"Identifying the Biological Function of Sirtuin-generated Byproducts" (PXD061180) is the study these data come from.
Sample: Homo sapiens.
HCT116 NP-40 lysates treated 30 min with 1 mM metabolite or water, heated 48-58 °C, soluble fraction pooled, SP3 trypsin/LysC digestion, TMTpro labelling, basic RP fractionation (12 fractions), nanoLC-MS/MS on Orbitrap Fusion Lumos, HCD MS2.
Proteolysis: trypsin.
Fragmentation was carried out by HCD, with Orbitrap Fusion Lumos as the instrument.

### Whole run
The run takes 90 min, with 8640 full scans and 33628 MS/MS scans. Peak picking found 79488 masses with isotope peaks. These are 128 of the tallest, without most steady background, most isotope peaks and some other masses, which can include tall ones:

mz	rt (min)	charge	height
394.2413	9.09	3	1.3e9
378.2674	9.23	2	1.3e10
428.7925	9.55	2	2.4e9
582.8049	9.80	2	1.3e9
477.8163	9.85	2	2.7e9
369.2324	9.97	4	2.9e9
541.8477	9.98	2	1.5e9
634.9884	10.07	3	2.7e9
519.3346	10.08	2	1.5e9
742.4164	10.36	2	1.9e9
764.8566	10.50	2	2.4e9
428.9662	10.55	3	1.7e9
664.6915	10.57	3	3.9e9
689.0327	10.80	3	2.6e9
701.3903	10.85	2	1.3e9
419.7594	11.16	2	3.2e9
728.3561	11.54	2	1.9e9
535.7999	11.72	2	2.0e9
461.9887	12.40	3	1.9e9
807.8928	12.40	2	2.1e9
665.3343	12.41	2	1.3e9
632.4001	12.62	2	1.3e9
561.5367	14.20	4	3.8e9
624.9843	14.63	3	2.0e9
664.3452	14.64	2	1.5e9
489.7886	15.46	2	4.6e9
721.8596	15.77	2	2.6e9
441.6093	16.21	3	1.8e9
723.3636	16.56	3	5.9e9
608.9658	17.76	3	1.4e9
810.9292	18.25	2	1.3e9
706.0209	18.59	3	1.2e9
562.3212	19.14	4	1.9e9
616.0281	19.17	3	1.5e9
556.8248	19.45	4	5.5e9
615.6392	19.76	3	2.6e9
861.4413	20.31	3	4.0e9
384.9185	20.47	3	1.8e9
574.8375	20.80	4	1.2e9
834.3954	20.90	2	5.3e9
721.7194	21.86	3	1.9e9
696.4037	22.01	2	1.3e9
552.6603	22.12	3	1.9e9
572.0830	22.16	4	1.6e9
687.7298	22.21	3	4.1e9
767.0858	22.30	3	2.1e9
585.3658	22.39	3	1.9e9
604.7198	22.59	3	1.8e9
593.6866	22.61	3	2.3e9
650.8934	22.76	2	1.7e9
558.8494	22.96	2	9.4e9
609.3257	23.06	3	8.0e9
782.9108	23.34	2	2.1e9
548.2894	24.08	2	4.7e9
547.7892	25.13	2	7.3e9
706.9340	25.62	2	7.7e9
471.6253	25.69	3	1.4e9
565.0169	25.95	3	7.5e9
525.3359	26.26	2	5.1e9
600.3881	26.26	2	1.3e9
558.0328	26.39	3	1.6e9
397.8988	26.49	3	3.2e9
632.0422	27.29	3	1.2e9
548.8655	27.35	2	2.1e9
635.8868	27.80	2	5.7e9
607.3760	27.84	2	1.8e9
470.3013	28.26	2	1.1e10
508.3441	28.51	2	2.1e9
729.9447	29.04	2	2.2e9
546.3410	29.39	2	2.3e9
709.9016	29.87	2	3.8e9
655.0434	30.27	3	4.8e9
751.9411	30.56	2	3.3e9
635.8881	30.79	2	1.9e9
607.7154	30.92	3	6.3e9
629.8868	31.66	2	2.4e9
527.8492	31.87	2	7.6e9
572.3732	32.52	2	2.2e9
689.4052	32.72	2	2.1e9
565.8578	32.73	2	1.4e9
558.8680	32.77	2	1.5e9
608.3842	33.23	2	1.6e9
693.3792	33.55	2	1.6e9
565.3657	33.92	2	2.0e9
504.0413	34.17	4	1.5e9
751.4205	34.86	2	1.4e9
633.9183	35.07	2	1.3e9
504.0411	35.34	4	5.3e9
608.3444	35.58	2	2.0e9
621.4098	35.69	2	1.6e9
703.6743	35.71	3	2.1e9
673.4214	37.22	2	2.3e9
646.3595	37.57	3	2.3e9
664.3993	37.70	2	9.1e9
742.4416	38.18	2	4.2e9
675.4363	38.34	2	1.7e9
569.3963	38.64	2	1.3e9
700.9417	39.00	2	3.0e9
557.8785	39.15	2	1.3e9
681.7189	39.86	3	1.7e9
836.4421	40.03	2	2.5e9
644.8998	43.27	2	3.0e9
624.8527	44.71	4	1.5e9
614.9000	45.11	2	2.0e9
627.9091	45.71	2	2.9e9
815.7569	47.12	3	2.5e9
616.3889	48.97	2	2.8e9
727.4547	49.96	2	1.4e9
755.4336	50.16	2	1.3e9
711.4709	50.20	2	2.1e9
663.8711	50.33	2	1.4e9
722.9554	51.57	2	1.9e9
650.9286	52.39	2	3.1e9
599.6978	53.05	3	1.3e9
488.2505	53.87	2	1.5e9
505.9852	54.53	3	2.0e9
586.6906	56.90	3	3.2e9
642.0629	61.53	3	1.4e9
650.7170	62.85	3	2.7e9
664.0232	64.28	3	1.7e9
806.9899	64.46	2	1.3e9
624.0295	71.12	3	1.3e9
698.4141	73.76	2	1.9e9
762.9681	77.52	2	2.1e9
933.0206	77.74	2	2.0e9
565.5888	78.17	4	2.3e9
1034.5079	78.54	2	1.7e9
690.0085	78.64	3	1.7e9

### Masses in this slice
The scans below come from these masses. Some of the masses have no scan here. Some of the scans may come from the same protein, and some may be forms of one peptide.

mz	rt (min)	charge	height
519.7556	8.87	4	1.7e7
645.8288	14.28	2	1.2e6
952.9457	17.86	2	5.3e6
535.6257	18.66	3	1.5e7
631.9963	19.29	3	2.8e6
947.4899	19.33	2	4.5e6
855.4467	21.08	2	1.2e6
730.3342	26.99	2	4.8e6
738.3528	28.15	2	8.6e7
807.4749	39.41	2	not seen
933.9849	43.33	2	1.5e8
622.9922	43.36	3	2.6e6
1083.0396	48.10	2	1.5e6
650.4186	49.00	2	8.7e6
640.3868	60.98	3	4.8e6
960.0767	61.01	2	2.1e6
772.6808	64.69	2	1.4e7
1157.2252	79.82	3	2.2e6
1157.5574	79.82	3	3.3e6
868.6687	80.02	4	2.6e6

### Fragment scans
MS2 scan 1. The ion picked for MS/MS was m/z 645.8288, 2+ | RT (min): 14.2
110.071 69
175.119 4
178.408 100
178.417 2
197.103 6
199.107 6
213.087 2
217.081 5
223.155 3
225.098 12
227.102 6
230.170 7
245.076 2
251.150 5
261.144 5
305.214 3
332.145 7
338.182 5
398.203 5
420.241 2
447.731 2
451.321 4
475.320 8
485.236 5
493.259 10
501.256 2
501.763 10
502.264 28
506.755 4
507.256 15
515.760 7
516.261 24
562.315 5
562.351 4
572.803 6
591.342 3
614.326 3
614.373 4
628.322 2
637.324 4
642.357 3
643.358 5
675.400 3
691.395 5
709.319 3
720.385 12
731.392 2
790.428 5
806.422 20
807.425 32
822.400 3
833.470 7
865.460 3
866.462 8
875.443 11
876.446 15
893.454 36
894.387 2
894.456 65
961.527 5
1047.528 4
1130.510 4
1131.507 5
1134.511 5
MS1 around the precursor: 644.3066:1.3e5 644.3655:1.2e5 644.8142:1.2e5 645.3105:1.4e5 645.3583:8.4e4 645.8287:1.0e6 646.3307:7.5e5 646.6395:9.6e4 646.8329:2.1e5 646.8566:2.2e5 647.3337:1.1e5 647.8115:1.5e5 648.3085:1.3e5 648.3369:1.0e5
Peptide: (tmtpro)-GISEDSHLE (99%)
Peak assignments: 110.07: H immonium, 261.14: y2, 305.21: intact tag, 338.18: int. SHL, 398.20: y3, 475.32: b2, 485.24: y4, 506.76: b7-H2O^2, 515.76: b7^2, 562.35: b3, 691.40: b4, 806.42: b5, 865.46: a6, 875.44: b6-H2O, 893.45: b6

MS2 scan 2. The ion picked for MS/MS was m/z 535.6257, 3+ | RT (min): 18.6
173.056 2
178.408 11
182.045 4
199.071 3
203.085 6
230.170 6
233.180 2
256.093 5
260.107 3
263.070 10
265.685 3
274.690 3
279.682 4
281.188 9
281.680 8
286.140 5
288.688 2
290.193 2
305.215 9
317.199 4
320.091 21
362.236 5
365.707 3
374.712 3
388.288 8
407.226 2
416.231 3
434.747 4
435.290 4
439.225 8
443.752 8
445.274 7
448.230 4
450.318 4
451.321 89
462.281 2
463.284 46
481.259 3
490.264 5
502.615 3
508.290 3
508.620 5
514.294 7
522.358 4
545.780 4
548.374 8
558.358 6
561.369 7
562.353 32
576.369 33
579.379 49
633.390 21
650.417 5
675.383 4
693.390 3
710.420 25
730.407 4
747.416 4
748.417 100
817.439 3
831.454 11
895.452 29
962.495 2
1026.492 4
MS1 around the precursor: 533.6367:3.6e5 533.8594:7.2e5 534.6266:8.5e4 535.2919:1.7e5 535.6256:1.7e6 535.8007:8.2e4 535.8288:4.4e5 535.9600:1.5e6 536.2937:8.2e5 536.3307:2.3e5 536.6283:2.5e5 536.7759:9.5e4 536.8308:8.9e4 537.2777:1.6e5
Peptide: (tmtpro)-GTIGDM(ox)MQK(tmtpro) (99%)
Peak assignments: 173.06: int. GD, 260.11: int. MQ, 263.07: int. DM(ox), 281.68: y2-NH3^2, 286.14: int. IGD, 290.19: y2^2, 305.22: intact tag, 320.09: int. GDM(ox), 362.24: b1, 435.29: a2, 445.27: b2-H2O, 451.32: y1, 463.28: b2, 514.29: precursor-CH4SO^3, 548.37: a3, 558.36: b3-H2O, 561.37: y2-H2O, 562.35: y2-NH3, 576.37: b3, 579.38: y2, 633.39: b4, 693.39: y3-NH3, 710.42: y3, 730.41: b5-H2O, 748.42: b5, 831.45: b6-CH4SO, 895.45: b6, 962.50: b7-CH4SO, 1026.49: b7

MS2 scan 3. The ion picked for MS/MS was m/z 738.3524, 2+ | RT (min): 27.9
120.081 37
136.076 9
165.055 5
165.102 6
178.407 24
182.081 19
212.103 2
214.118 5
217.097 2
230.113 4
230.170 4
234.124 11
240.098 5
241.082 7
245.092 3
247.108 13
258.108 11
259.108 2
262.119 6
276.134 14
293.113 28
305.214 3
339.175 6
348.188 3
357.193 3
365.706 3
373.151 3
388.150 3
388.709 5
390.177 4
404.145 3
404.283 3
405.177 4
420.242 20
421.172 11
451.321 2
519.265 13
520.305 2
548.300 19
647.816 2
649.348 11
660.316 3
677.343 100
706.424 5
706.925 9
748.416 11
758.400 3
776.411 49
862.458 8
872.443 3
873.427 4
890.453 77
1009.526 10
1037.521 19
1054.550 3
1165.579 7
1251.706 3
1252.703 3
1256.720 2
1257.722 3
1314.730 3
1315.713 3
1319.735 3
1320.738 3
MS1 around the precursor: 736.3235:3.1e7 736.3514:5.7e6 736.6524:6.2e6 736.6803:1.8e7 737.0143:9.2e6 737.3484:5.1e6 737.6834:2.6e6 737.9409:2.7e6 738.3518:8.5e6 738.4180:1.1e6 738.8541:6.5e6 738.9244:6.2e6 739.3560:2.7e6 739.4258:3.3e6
Peptide: (tmtpro)-DQEVNFQEY (99%)
Peak assignments: 120.08: F immonium, 136.08: Y immonium, 182.08: y1, 214.12: int. VN, 230.11: int. QE-CO, 234.12: int. NF-CO, 240.10: int. QE-H2O, 258.11: int. QE, 262.12: int. NF, 276.13: int. FQ, 293.11: y2-H2O, 305.21: intact tag, 390.18: int. NFQ, 405.18: int. FQE, 420.24: b1, 421.17: y3-H2O, 520.31: a2, 548.30: b2, 649.35: a3, 660.32: b3-NH3, 677.34: b3, 748.42: a4, 758.40: b4-H2O, 776.41: b4, 862.46: a5, 872.44: b5-H2O, 873.43: b5-NH3, 890.45: b5, 1009.53: a6, 1037.52: b6, 1165.58: b7

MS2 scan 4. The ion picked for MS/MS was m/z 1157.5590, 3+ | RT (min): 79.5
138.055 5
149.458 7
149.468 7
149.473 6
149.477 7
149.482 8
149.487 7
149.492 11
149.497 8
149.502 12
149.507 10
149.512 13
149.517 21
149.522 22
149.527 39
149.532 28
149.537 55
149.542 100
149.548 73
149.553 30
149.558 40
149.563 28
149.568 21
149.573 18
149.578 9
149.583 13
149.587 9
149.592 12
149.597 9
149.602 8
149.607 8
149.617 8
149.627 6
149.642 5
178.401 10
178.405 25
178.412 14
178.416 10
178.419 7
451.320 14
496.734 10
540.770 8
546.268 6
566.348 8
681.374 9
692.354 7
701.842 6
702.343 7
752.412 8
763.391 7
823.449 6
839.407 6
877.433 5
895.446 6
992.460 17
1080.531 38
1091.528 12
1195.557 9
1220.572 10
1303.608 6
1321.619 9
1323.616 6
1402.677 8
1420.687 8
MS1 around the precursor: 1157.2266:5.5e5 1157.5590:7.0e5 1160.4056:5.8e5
Peptide: (tmtpro)-DSANANDVETVQQLLEDGADPC(cam)AADDK(tmtpro) with an M+1 precursor (99%)
Peak assignments: 451.32: y1, 540.77: y7^2, 566.35: y2, 681.37: y3, 692.35: b4, 752.41: y4, 763.39: b5, 823.45: y5, 877.43: b6, 992.46: b7, 1080.53: y7, 1091.53: b8, 1195.56: y8, 1220.57: b9, 1303.61: b10-H2O, 1321.62: b10, 1323.62: y10, 1402.68: b11-H2O, 1420.69: b11

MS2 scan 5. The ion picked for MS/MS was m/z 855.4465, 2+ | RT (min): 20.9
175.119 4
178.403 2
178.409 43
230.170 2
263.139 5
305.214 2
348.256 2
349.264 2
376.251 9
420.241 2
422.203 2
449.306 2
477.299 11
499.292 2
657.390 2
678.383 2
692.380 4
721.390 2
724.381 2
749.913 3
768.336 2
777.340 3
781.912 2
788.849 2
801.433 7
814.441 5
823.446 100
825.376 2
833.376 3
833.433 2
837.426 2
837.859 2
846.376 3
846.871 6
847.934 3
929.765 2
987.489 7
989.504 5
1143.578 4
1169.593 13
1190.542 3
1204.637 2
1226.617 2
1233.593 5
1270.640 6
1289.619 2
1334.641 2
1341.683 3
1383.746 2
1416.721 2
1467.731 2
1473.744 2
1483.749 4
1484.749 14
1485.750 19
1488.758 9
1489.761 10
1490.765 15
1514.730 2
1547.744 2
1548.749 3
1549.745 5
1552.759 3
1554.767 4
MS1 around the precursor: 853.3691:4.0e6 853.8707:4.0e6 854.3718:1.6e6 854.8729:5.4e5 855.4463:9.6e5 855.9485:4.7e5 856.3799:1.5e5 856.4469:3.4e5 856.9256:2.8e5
Peptide: (tmtpro)-ATPM(ox)PSRPSTTPF (45%)
Peak assignments: 263.14: y2, 305.21: intact tag, 348.26: a1, 376.25: b1, 449.31: a2, 477.30: b2, 657.39: b4-CH4SO, 721.39: b4, 724.38: b11^2, 823.45: precursor-CH4SO^2, 989.50: y9, 1169.59: y11-CH4SO, 1233.59: y11, 1270.64: y12-CH4SO, 1334.64: y12, 1383.75: b11-CH4SO

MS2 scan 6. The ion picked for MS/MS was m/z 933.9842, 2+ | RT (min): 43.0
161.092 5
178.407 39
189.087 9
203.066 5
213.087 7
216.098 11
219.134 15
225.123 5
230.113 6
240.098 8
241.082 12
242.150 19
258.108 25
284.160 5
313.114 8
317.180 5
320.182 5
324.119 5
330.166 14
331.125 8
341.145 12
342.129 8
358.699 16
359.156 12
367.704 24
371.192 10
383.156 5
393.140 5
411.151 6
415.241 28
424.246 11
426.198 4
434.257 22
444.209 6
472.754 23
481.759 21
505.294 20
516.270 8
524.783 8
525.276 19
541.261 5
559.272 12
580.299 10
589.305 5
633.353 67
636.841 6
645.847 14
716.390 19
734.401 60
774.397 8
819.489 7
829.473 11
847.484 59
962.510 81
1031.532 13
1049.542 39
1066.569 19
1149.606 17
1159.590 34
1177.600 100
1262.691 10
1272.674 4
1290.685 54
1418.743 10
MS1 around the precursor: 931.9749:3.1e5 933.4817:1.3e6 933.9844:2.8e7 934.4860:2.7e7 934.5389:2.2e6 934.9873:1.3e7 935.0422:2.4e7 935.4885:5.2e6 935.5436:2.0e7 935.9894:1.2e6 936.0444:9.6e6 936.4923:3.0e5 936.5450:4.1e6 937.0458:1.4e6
Peptide: (tmtpro)-EAQTLDSQIQETSI (99%)
Peak assignments: 161.09: int. TS-CO, 189.09: int. TS, 203.07: int. DS, 216.10: int. SQ, 219.13: y2, 230.11: int. QT, 240.10: int. QE-H2O, 242.15: int. QI, 258.11: int. QE, 313.11: int. DSQ-H2O, 320.18: y3, 330.17: int. TLD, 331.13: int. DSQ, 341.15: int. QET-H2O, 359.16: int. QET, 371.19: int. IQE, 434.26: b1, 444.21: int. LDSQ, 505.29: b2, 559.27: y5-H2O, 633.35: b3, 716.39: b4-H2O, 734.40: b4, 819.49: a5, 829.47: b5-H2O, 847.48: b5, 962.51: b6, 1031.53: b7-H2O, 1049.54: b7, 1149.61: a8, 1159.59: b8-H2O, 1177.60: b8, 1262.69: a9, 1272.67: b9-H2O, 1290.69: b9, 1418.74: b10

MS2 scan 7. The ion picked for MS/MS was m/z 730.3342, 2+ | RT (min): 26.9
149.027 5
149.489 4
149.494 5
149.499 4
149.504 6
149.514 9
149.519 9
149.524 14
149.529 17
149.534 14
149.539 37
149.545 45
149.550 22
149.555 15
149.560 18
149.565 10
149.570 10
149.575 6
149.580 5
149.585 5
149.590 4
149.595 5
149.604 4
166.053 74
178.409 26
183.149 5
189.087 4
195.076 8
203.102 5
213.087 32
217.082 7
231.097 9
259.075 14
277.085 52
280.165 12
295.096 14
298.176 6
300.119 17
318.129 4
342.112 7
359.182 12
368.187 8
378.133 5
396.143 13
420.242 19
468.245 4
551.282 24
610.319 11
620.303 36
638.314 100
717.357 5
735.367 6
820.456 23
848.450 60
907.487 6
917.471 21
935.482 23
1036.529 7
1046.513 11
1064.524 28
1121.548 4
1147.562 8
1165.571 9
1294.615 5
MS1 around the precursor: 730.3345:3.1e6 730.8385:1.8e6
Peptide: (tmtpro)-DMSPLSETEM(ox) (99%)
Peak assignments: 166.05: y1, 189.09: int. SE-CO, 217.08: int. SE, 231.10: y2-CH4SO, 277.09: y2-H2O, 280.17: int. SPL-H2O, 295.10: y2, 298.18: int. SPL, 300.12: int. SET-H2O, 318.13: int. SET, 378.13: y3-H2O, 396.14: y3, 420.24: b1, 551.28: b2, 610.32: a3, 620.30: b3-H2O, 638.31: b3, 717.36: b4-H2O, 735.37: b4, 820.46: a5, 848.45: b5, 907.49: a6, 917.47: b6-H2O, 935.48: b6, 1036.53: a7, 1046.51: b7-H2O, 1064.52: b7, 1147.56: b8-H2O, 1165.57: b8, 1294.62: b9

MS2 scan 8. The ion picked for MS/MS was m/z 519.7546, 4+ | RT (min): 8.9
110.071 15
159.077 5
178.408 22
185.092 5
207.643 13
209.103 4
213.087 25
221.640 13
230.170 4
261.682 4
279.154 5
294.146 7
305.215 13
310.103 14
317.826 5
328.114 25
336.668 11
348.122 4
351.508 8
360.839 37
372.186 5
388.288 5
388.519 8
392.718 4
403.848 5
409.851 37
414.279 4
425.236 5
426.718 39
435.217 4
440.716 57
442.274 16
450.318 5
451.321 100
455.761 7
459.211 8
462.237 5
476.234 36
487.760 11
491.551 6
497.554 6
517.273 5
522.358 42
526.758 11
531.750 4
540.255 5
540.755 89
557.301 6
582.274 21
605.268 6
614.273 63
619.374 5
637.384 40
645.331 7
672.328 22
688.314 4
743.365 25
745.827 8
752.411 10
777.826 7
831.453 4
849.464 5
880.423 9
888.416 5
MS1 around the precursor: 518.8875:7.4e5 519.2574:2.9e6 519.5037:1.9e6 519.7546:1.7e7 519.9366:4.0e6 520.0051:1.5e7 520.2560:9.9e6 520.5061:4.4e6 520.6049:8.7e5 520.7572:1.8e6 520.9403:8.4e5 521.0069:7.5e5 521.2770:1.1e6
Peptide: (tmtpro)-HDDAHAEM(ox)PDDAK(tmtpro) (99%)
Peak assignments: 110.07: H immonium, 185.09: int. PD-CO, 209.10: int. AH, 213.09: int. PD, 221.64: b1^2, 261.68: y2^2, 279.15: b2^2, 294.15: b5^3, 305.22: intact tag, 317.83: b6^3, 328.11: int. PDD, 336.67: b3^2, 348.12: int. AEM(ox), 360.84: b7^3, 372.19: b4^2, 409.85: b8^3, 414.28: a1, 425.24: y5^2, 440.72: b5^2, 442.27: b1, 451.32: y1, 476.23: b6^2, 522.36: y2, 531.75: b7-H2O^2, 540.76: b7^2, 557.30: b2, 605.27: b8-H2O^2, 614.27: b8^2, 619.37: y3-H2O, 637.38: y3, 672.33: b3, 743.37: b4, 752.41: y4, 777.83: b11^2, 831.45: y5-H2O, 849.46: y5, 880.42: b5

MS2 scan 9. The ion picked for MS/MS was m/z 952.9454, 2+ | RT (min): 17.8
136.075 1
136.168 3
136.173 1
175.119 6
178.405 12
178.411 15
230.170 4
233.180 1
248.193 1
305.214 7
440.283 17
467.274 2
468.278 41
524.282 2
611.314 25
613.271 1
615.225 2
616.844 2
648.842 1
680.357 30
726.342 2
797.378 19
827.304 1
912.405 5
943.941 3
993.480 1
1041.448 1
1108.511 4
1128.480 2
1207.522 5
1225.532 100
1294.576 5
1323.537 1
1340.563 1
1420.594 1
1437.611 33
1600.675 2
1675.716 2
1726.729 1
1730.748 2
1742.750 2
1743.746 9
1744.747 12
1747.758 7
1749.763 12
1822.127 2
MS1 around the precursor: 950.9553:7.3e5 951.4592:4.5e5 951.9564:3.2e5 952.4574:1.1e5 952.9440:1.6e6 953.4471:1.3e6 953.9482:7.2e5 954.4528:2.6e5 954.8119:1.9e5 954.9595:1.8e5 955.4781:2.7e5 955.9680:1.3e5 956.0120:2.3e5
Peptide: (tmtpro)-YPDPSEDADSSYVR (99%)
Peak assignments: 136.08: Y immonium, 175.12: y1, 305.21: intact tag, 440.28: a1, 468.28: b1, 524.28: y4, 611.31: y5, 613.27: y11^2, 615.23: int. PSEDAD, 680.36: b3, 726.34: y6, 797.38: y7, 912.41: y8, 943.94: precursor-H2O^2, 993.48: b6, 1041.45: y9, 1108.51: b7, 1128.48: y10, 1207.52: y11-H2O, 1225.53: y11, 1294.58: b9, 1323.54: y12-NH3, 1340.56: y12, 1420.59: y13-NH3, 1437.61: y13

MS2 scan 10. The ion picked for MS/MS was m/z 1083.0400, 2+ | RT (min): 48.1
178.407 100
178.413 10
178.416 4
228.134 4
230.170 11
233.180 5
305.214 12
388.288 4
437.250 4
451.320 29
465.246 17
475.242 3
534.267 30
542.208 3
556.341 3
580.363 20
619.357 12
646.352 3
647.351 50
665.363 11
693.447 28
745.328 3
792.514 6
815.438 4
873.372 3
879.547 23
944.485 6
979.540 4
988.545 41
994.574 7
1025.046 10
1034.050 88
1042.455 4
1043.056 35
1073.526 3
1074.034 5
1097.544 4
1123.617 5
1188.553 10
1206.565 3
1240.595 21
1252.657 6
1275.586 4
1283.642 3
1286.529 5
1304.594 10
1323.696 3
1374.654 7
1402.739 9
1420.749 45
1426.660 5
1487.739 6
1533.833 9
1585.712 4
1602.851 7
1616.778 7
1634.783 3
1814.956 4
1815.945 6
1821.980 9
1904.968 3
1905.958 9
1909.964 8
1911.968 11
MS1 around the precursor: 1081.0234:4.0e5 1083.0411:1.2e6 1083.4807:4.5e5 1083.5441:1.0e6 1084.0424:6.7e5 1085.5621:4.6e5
Peptide: (tmtpro)-C(cam)S(ph)LPAEEDSVLEK(tmtpro) (99%)
Peak assignments: 305.21: intact tag, 437.25: a1, 451.32: y1, 465.25: b1, 534.27: b2-H3PO4, 542.21: int. PAEED, 580.36: y2, 647.35: b3-H3PO4, 693.45: y3, 745.33: b3, 792.51: y4, 815.44: b5-H3PO4, 879.55: y5, 944.49: b6-H3PO4, 994.57: y6, 1034.05: precursor-H3PO4^2, 1042.46: b6, 1073.53: b7-H3PO4, 1074.03: precursor-H2O^2, 1123.62: y7, 1188.55: b8-H3PO4, 1252.66: y8, 1275.59: b9-H3PO4, 1286.53: b8, 1323.70: y9, 1374.65: b10-H3PO4, 1402.74: y10-H2O, 1420.75: y10, 1487.74: b11-H3PO4, 1533.83: y11, 1585.71: b11, 1602.85: y12-H3PO4, 1616.78: b12-H3PO4

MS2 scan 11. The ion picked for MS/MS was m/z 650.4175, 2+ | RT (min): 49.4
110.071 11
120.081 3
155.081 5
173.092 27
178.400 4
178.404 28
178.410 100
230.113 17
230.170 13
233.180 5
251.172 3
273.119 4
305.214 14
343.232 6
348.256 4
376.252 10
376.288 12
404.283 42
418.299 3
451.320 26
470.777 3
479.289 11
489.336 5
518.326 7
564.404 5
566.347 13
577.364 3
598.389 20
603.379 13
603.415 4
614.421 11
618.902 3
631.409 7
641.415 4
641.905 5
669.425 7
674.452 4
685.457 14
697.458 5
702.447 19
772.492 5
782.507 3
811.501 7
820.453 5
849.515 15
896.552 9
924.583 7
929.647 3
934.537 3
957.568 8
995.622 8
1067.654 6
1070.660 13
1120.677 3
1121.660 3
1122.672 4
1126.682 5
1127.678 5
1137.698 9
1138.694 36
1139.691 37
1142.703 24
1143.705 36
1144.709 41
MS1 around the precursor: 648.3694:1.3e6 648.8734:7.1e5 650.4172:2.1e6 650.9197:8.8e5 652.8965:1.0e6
Peptide: none found

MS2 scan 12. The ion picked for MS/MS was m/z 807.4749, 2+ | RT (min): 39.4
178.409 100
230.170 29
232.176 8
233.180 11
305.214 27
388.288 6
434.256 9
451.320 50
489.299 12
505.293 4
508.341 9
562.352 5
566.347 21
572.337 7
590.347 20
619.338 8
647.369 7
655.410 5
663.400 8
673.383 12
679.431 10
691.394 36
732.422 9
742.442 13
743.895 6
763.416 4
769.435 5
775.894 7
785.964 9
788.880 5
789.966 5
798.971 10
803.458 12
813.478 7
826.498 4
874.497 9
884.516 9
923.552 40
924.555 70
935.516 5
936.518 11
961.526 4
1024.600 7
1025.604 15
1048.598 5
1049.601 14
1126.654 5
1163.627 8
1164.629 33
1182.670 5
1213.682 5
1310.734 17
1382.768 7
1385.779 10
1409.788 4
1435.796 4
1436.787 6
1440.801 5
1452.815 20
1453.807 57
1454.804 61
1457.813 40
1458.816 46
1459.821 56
Peptide: (tmtpro)-PSTTPFIDK(tmtpro) (99%)
Peak assignments: 305.21: intact tag, 451.32: y1, 489.30: b2, 562.35: a3, 566.35: y2, 572.34: b3-H2O, 590.35: b3, 663.40: a4, 673.38: b4-H2O, 679.43: y3, 691.39: b4, 826.50: y4, 923.55: y5, 935.52: b6, 1024.60: y6, 1048.60: b7, 1163.63: b8

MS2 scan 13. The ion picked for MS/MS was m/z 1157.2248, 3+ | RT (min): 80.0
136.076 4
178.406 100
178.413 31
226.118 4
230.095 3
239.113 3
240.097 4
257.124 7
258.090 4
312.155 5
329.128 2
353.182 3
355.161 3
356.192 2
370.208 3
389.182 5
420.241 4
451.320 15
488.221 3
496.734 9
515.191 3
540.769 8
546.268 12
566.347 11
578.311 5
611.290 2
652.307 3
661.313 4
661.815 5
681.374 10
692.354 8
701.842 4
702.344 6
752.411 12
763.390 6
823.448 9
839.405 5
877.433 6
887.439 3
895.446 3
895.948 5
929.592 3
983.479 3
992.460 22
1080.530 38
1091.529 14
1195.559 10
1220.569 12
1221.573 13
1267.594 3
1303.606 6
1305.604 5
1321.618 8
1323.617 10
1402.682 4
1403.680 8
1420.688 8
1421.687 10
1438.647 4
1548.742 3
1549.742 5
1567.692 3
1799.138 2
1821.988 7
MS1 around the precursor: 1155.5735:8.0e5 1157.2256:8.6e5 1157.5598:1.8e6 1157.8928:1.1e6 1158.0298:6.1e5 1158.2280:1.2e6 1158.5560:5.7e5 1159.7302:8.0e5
Peptide: (tmtpro)-DSANANDVETVQQLLEDGADPC(cam)AADDK(tmtpro) (99%)
Peak assignments: 230.10: int. PC(cam)-CO, 257.12: int. QQ, 258.09: int. PC(cam), 329.13: int. PC(cam)A, 356.19: int. VQQ, 370.21: int. QQL, 420.24: b1, 451.32: y1, 515.19: int. PC(cam)AAD, 540.77: y7^2, 566.35: y2, 578.31: b3, 681.37: y3, 692.35: b4, 752.41: y4, 763.39: b5, 823.45: y5, 877.43: b6, 983.48: y6, 992.46: b7, 1080.53: y7, 1091.53: b8, 1195.56: y8, 1220.57: b9, 1221.57: b9 M+1, 1303.61: b10-H2O, 1305.60: y10-H2O, 1321.62: b10, 1323.62: y10, 1402.68: b11-H2O, 1420.69: b11, 1421.69: b11 M+1, 1438.65: y11, 1548.74: b12, 1549.74: b12 M+1, 1567.69: y12

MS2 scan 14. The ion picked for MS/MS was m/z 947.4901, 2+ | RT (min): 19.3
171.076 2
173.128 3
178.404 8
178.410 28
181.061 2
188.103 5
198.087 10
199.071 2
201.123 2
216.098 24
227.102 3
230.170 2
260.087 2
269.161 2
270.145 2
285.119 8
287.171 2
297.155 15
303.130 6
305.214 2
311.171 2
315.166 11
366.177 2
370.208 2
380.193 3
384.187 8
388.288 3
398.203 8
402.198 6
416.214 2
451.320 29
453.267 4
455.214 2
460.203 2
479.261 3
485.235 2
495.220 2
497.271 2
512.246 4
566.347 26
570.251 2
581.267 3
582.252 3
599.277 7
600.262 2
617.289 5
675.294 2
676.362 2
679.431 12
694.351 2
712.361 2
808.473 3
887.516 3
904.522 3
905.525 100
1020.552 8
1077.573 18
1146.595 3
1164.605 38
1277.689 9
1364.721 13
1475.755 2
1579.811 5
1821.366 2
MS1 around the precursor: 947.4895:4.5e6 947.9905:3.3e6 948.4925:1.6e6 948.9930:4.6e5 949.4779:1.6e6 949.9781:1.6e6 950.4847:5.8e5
Peptide: NTVSQSISGDPEIDK(tmtpro) (99%)
Peak assignments: 173.13: int. TV-CO, 188.10: a2, 198.09: b2-H2O, 199.07: b2-NH3, 201.12: int. TV, 216.10: b2, 227.10: int. PE, 260.09: int. SGD, 285.12: int. SQS-H2O, 287.17: a3, 297.16: b3-H2O, 303.13: int. SQS, 305.21: intact tag, 315.17: b3, 384.19: b4-H2O, 402.20: b4, 416.21: int. TVSQ, 451.32: y1, 455.21: int. DPEI, 512.25: b5-H2O, 566.35: y2, 599.28: b6-H2O, 600.26: b6-NH3, 617.29: b6, 679.43: y3, 712.36: b7-H2O, 808.47: y4, 887.52: y5-H2O, 905.53: y5, 1020.55: y6, 1077.57: y7, 1146.60: y8-H2O, 1164.61: y8, 1277.69: y9, 1364.72: y10, 1475.76: y11-NH3, 1579.81: y12

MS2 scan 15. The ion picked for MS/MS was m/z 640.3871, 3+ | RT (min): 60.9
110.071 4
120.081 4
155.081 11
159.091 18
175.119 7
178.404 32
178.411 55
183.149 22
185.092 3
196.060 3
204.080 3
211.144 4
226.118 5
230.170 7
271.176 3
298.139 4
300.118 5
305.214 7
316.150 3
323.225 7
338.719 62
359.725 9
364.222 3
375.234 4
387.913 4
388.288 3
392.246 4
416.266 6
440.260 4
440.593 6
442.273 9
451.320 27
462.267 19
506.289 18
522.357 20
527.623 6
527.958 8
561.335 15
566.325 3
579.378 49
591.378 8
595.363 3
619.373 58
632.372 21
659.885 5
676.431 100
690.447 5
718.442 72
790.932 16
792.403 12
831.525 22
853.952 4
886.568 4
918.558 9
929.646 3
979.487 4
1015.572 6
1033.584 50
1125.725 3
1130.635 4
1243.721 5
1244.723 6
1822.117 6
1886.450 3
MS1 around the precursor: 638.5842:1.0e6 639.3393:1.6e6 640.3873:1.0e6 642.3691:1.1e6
Peptide: (tmtpro)-SNLVISDPIPGAK(tmtpro) (99%)
Peak assignments: 155.08: int. PG, 183.15: int. PI-CO, 211.14: int. PI, 226.12: int. PGA, 298.14: int. ISD-H2O, 300.12: int. SDP, 305.21: intact tag, 316.15: int. ISD, 338.72: y4^2, 392.25: b1, 451.32: y1, 506.29: b2, 522.36: y2, 579.38: y3, 591.38: a3, 619.37: b3, 676.43: y4, 690.45: a4, 718.44: b4, 831.53: b5, 886.57: y6, 918.56: b6, 1015.57: b7-H2O, 1033.58: b7, 1130.64: b8, 1243.72: b9, 1244.72: b9 M+1

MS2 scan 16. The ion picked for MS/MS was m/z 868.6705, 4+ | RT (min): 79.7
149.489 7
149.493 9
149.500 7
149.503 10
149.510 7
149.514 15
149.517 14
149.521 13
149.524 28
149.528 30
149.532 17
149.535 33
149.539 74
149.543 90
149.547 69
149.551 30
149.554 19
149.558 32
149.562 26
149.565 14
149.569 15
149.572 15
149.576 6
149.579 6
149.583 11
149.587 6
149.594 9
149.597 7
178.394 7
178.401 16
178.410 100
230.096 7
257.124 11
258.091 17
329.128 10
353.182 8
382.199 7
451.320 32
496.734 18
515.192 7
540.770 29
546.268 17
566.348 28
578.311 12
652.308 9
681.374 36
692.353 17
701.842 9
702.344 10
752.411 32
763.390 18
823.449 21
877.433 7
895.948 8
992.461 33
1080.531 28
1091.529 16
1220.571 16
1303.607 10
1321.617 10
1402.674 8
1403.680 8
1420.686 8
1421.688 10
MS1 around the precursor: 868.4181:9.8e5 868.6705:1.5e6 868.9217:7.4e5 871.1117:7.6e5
Peptide: (tmtpro)-DSANANDVETVQQLLEDGADPC(cam)AADDK(tmtpro) with an M+2 precursor (98%)
Peak assignments: 257.12: int. ANA, 329.13: int. PC(cam)A, 451.32: y1, 515.19: int. PC(cam)AAD, 540.77: y7^2, 566.35: y2, 578.31: b3, 681.37: y3, 692.35: b4, 752.41: y4, 763.39: b5, 823.45: y5, 877.43: b6, 992.46: b7, 1080.53: y7, 1091.53: b8, 1220.57: b9, 1303.61: b10-H2O, 1321.62: b10, 1402.67: b11-H2O, 1403.68: b11-H2O M+1, 1420.69: b11, 1421.69: b11 M+1

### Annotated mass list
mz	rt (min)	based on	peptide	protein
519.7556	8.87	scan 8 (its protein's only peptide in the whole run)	(tmtpro)-HDDAHAEM(ox)PDDAK(tmtpro)	NAP1L5 (rests on one peptide)
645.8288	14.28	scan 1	(tmtpro)-GISEDSHLE	MAP4
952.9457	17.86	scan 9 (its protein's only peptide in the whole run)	(tmtpro)-YPDPSEDADSSYVR	SPRED2 (rests on one peptide)
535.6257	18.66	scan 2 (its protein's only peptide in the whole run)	(tmtpro)-GTIGDM(ox)MQK(tmtpro)	CUEDC2 (rests on one peptide)
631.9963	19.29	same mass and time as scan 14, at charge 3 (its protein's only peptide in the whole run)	NTVSQSISGDPEIDK(tmtpro)	EIF2A (rests on one peptide)
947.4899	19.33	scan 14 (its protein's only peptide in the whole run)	NTVSQSISGDPEIDK(tmtpro)	EIF2A (rests on one peptide)
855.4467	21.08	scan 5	(tmtpro)-ATPM(ox)PSRPSTTPF (only a guess)	MAP4, if the peptide is right
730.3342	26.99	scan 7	(tmtpro)-DMSPLSETEM(ox)	MAP4
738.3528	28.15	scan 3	(tmtpro)-DQEVNFQEY	S100A6
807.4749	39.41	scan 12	(tmtpro)-PSTTPFIDK(tmtpro)	MAP4
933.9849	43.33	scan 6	(tmtpro)-EAQTLDSQIQETSI	MAP4
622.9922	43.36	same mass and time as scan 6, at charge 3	(tmtpro)-EAQTLDSQIQETSI	MAP4
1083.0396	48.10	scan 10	(tmtpro)-C(cam)S(ph)LPAEEDSVLEK(tmtpro)	MAP4
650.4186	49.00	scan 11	unlabelled	-
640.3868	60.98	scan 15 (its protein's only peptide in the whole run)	(tmtpro)-SNLVISDPIPGAK(tmtpro)	BAIAP2 (or a close relative) (rests on one peptide)
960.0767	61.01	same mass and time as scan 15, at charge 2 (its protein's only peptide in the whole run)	(tmtpro)-SNLVISDPIPGAK(tmtpro)	BAIAP2 (or a close relative) (rests on one peptide)
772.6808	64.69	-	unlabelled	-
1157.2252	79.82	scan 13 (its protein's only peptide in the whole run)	(tmtpro)-DSANANDVETVQQLLEDGADPC(cam)AADDK(tmtpro)	ANKRD54 (rests on one peptide)
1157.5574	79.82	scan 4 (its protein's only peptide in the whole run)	(tmtpro)-DSANANDVETVQQLLEDGADPC(cam)AADDK(tmtpro) with an M+1 precursor	ANKRD54 (rests on one peptide)
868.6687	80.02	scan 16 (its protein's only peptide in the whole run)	(tmtpro)-DSANANDVETVQQLLEDGADPC(cam)AADDK(tmtpro) with an M+2 precursor	ANKRD54 (rests on one peptide)

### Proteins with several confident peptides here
- Scans 1, 6, 7, 10 and 12: 5 peptides of Microtubule-associated protein 4 (MAP4, P27816). These scans cover residues 505-514, 600-608, 635-647, 898-906 and 1139-1152 of its 1152 residues. Scan 5 may belong here too.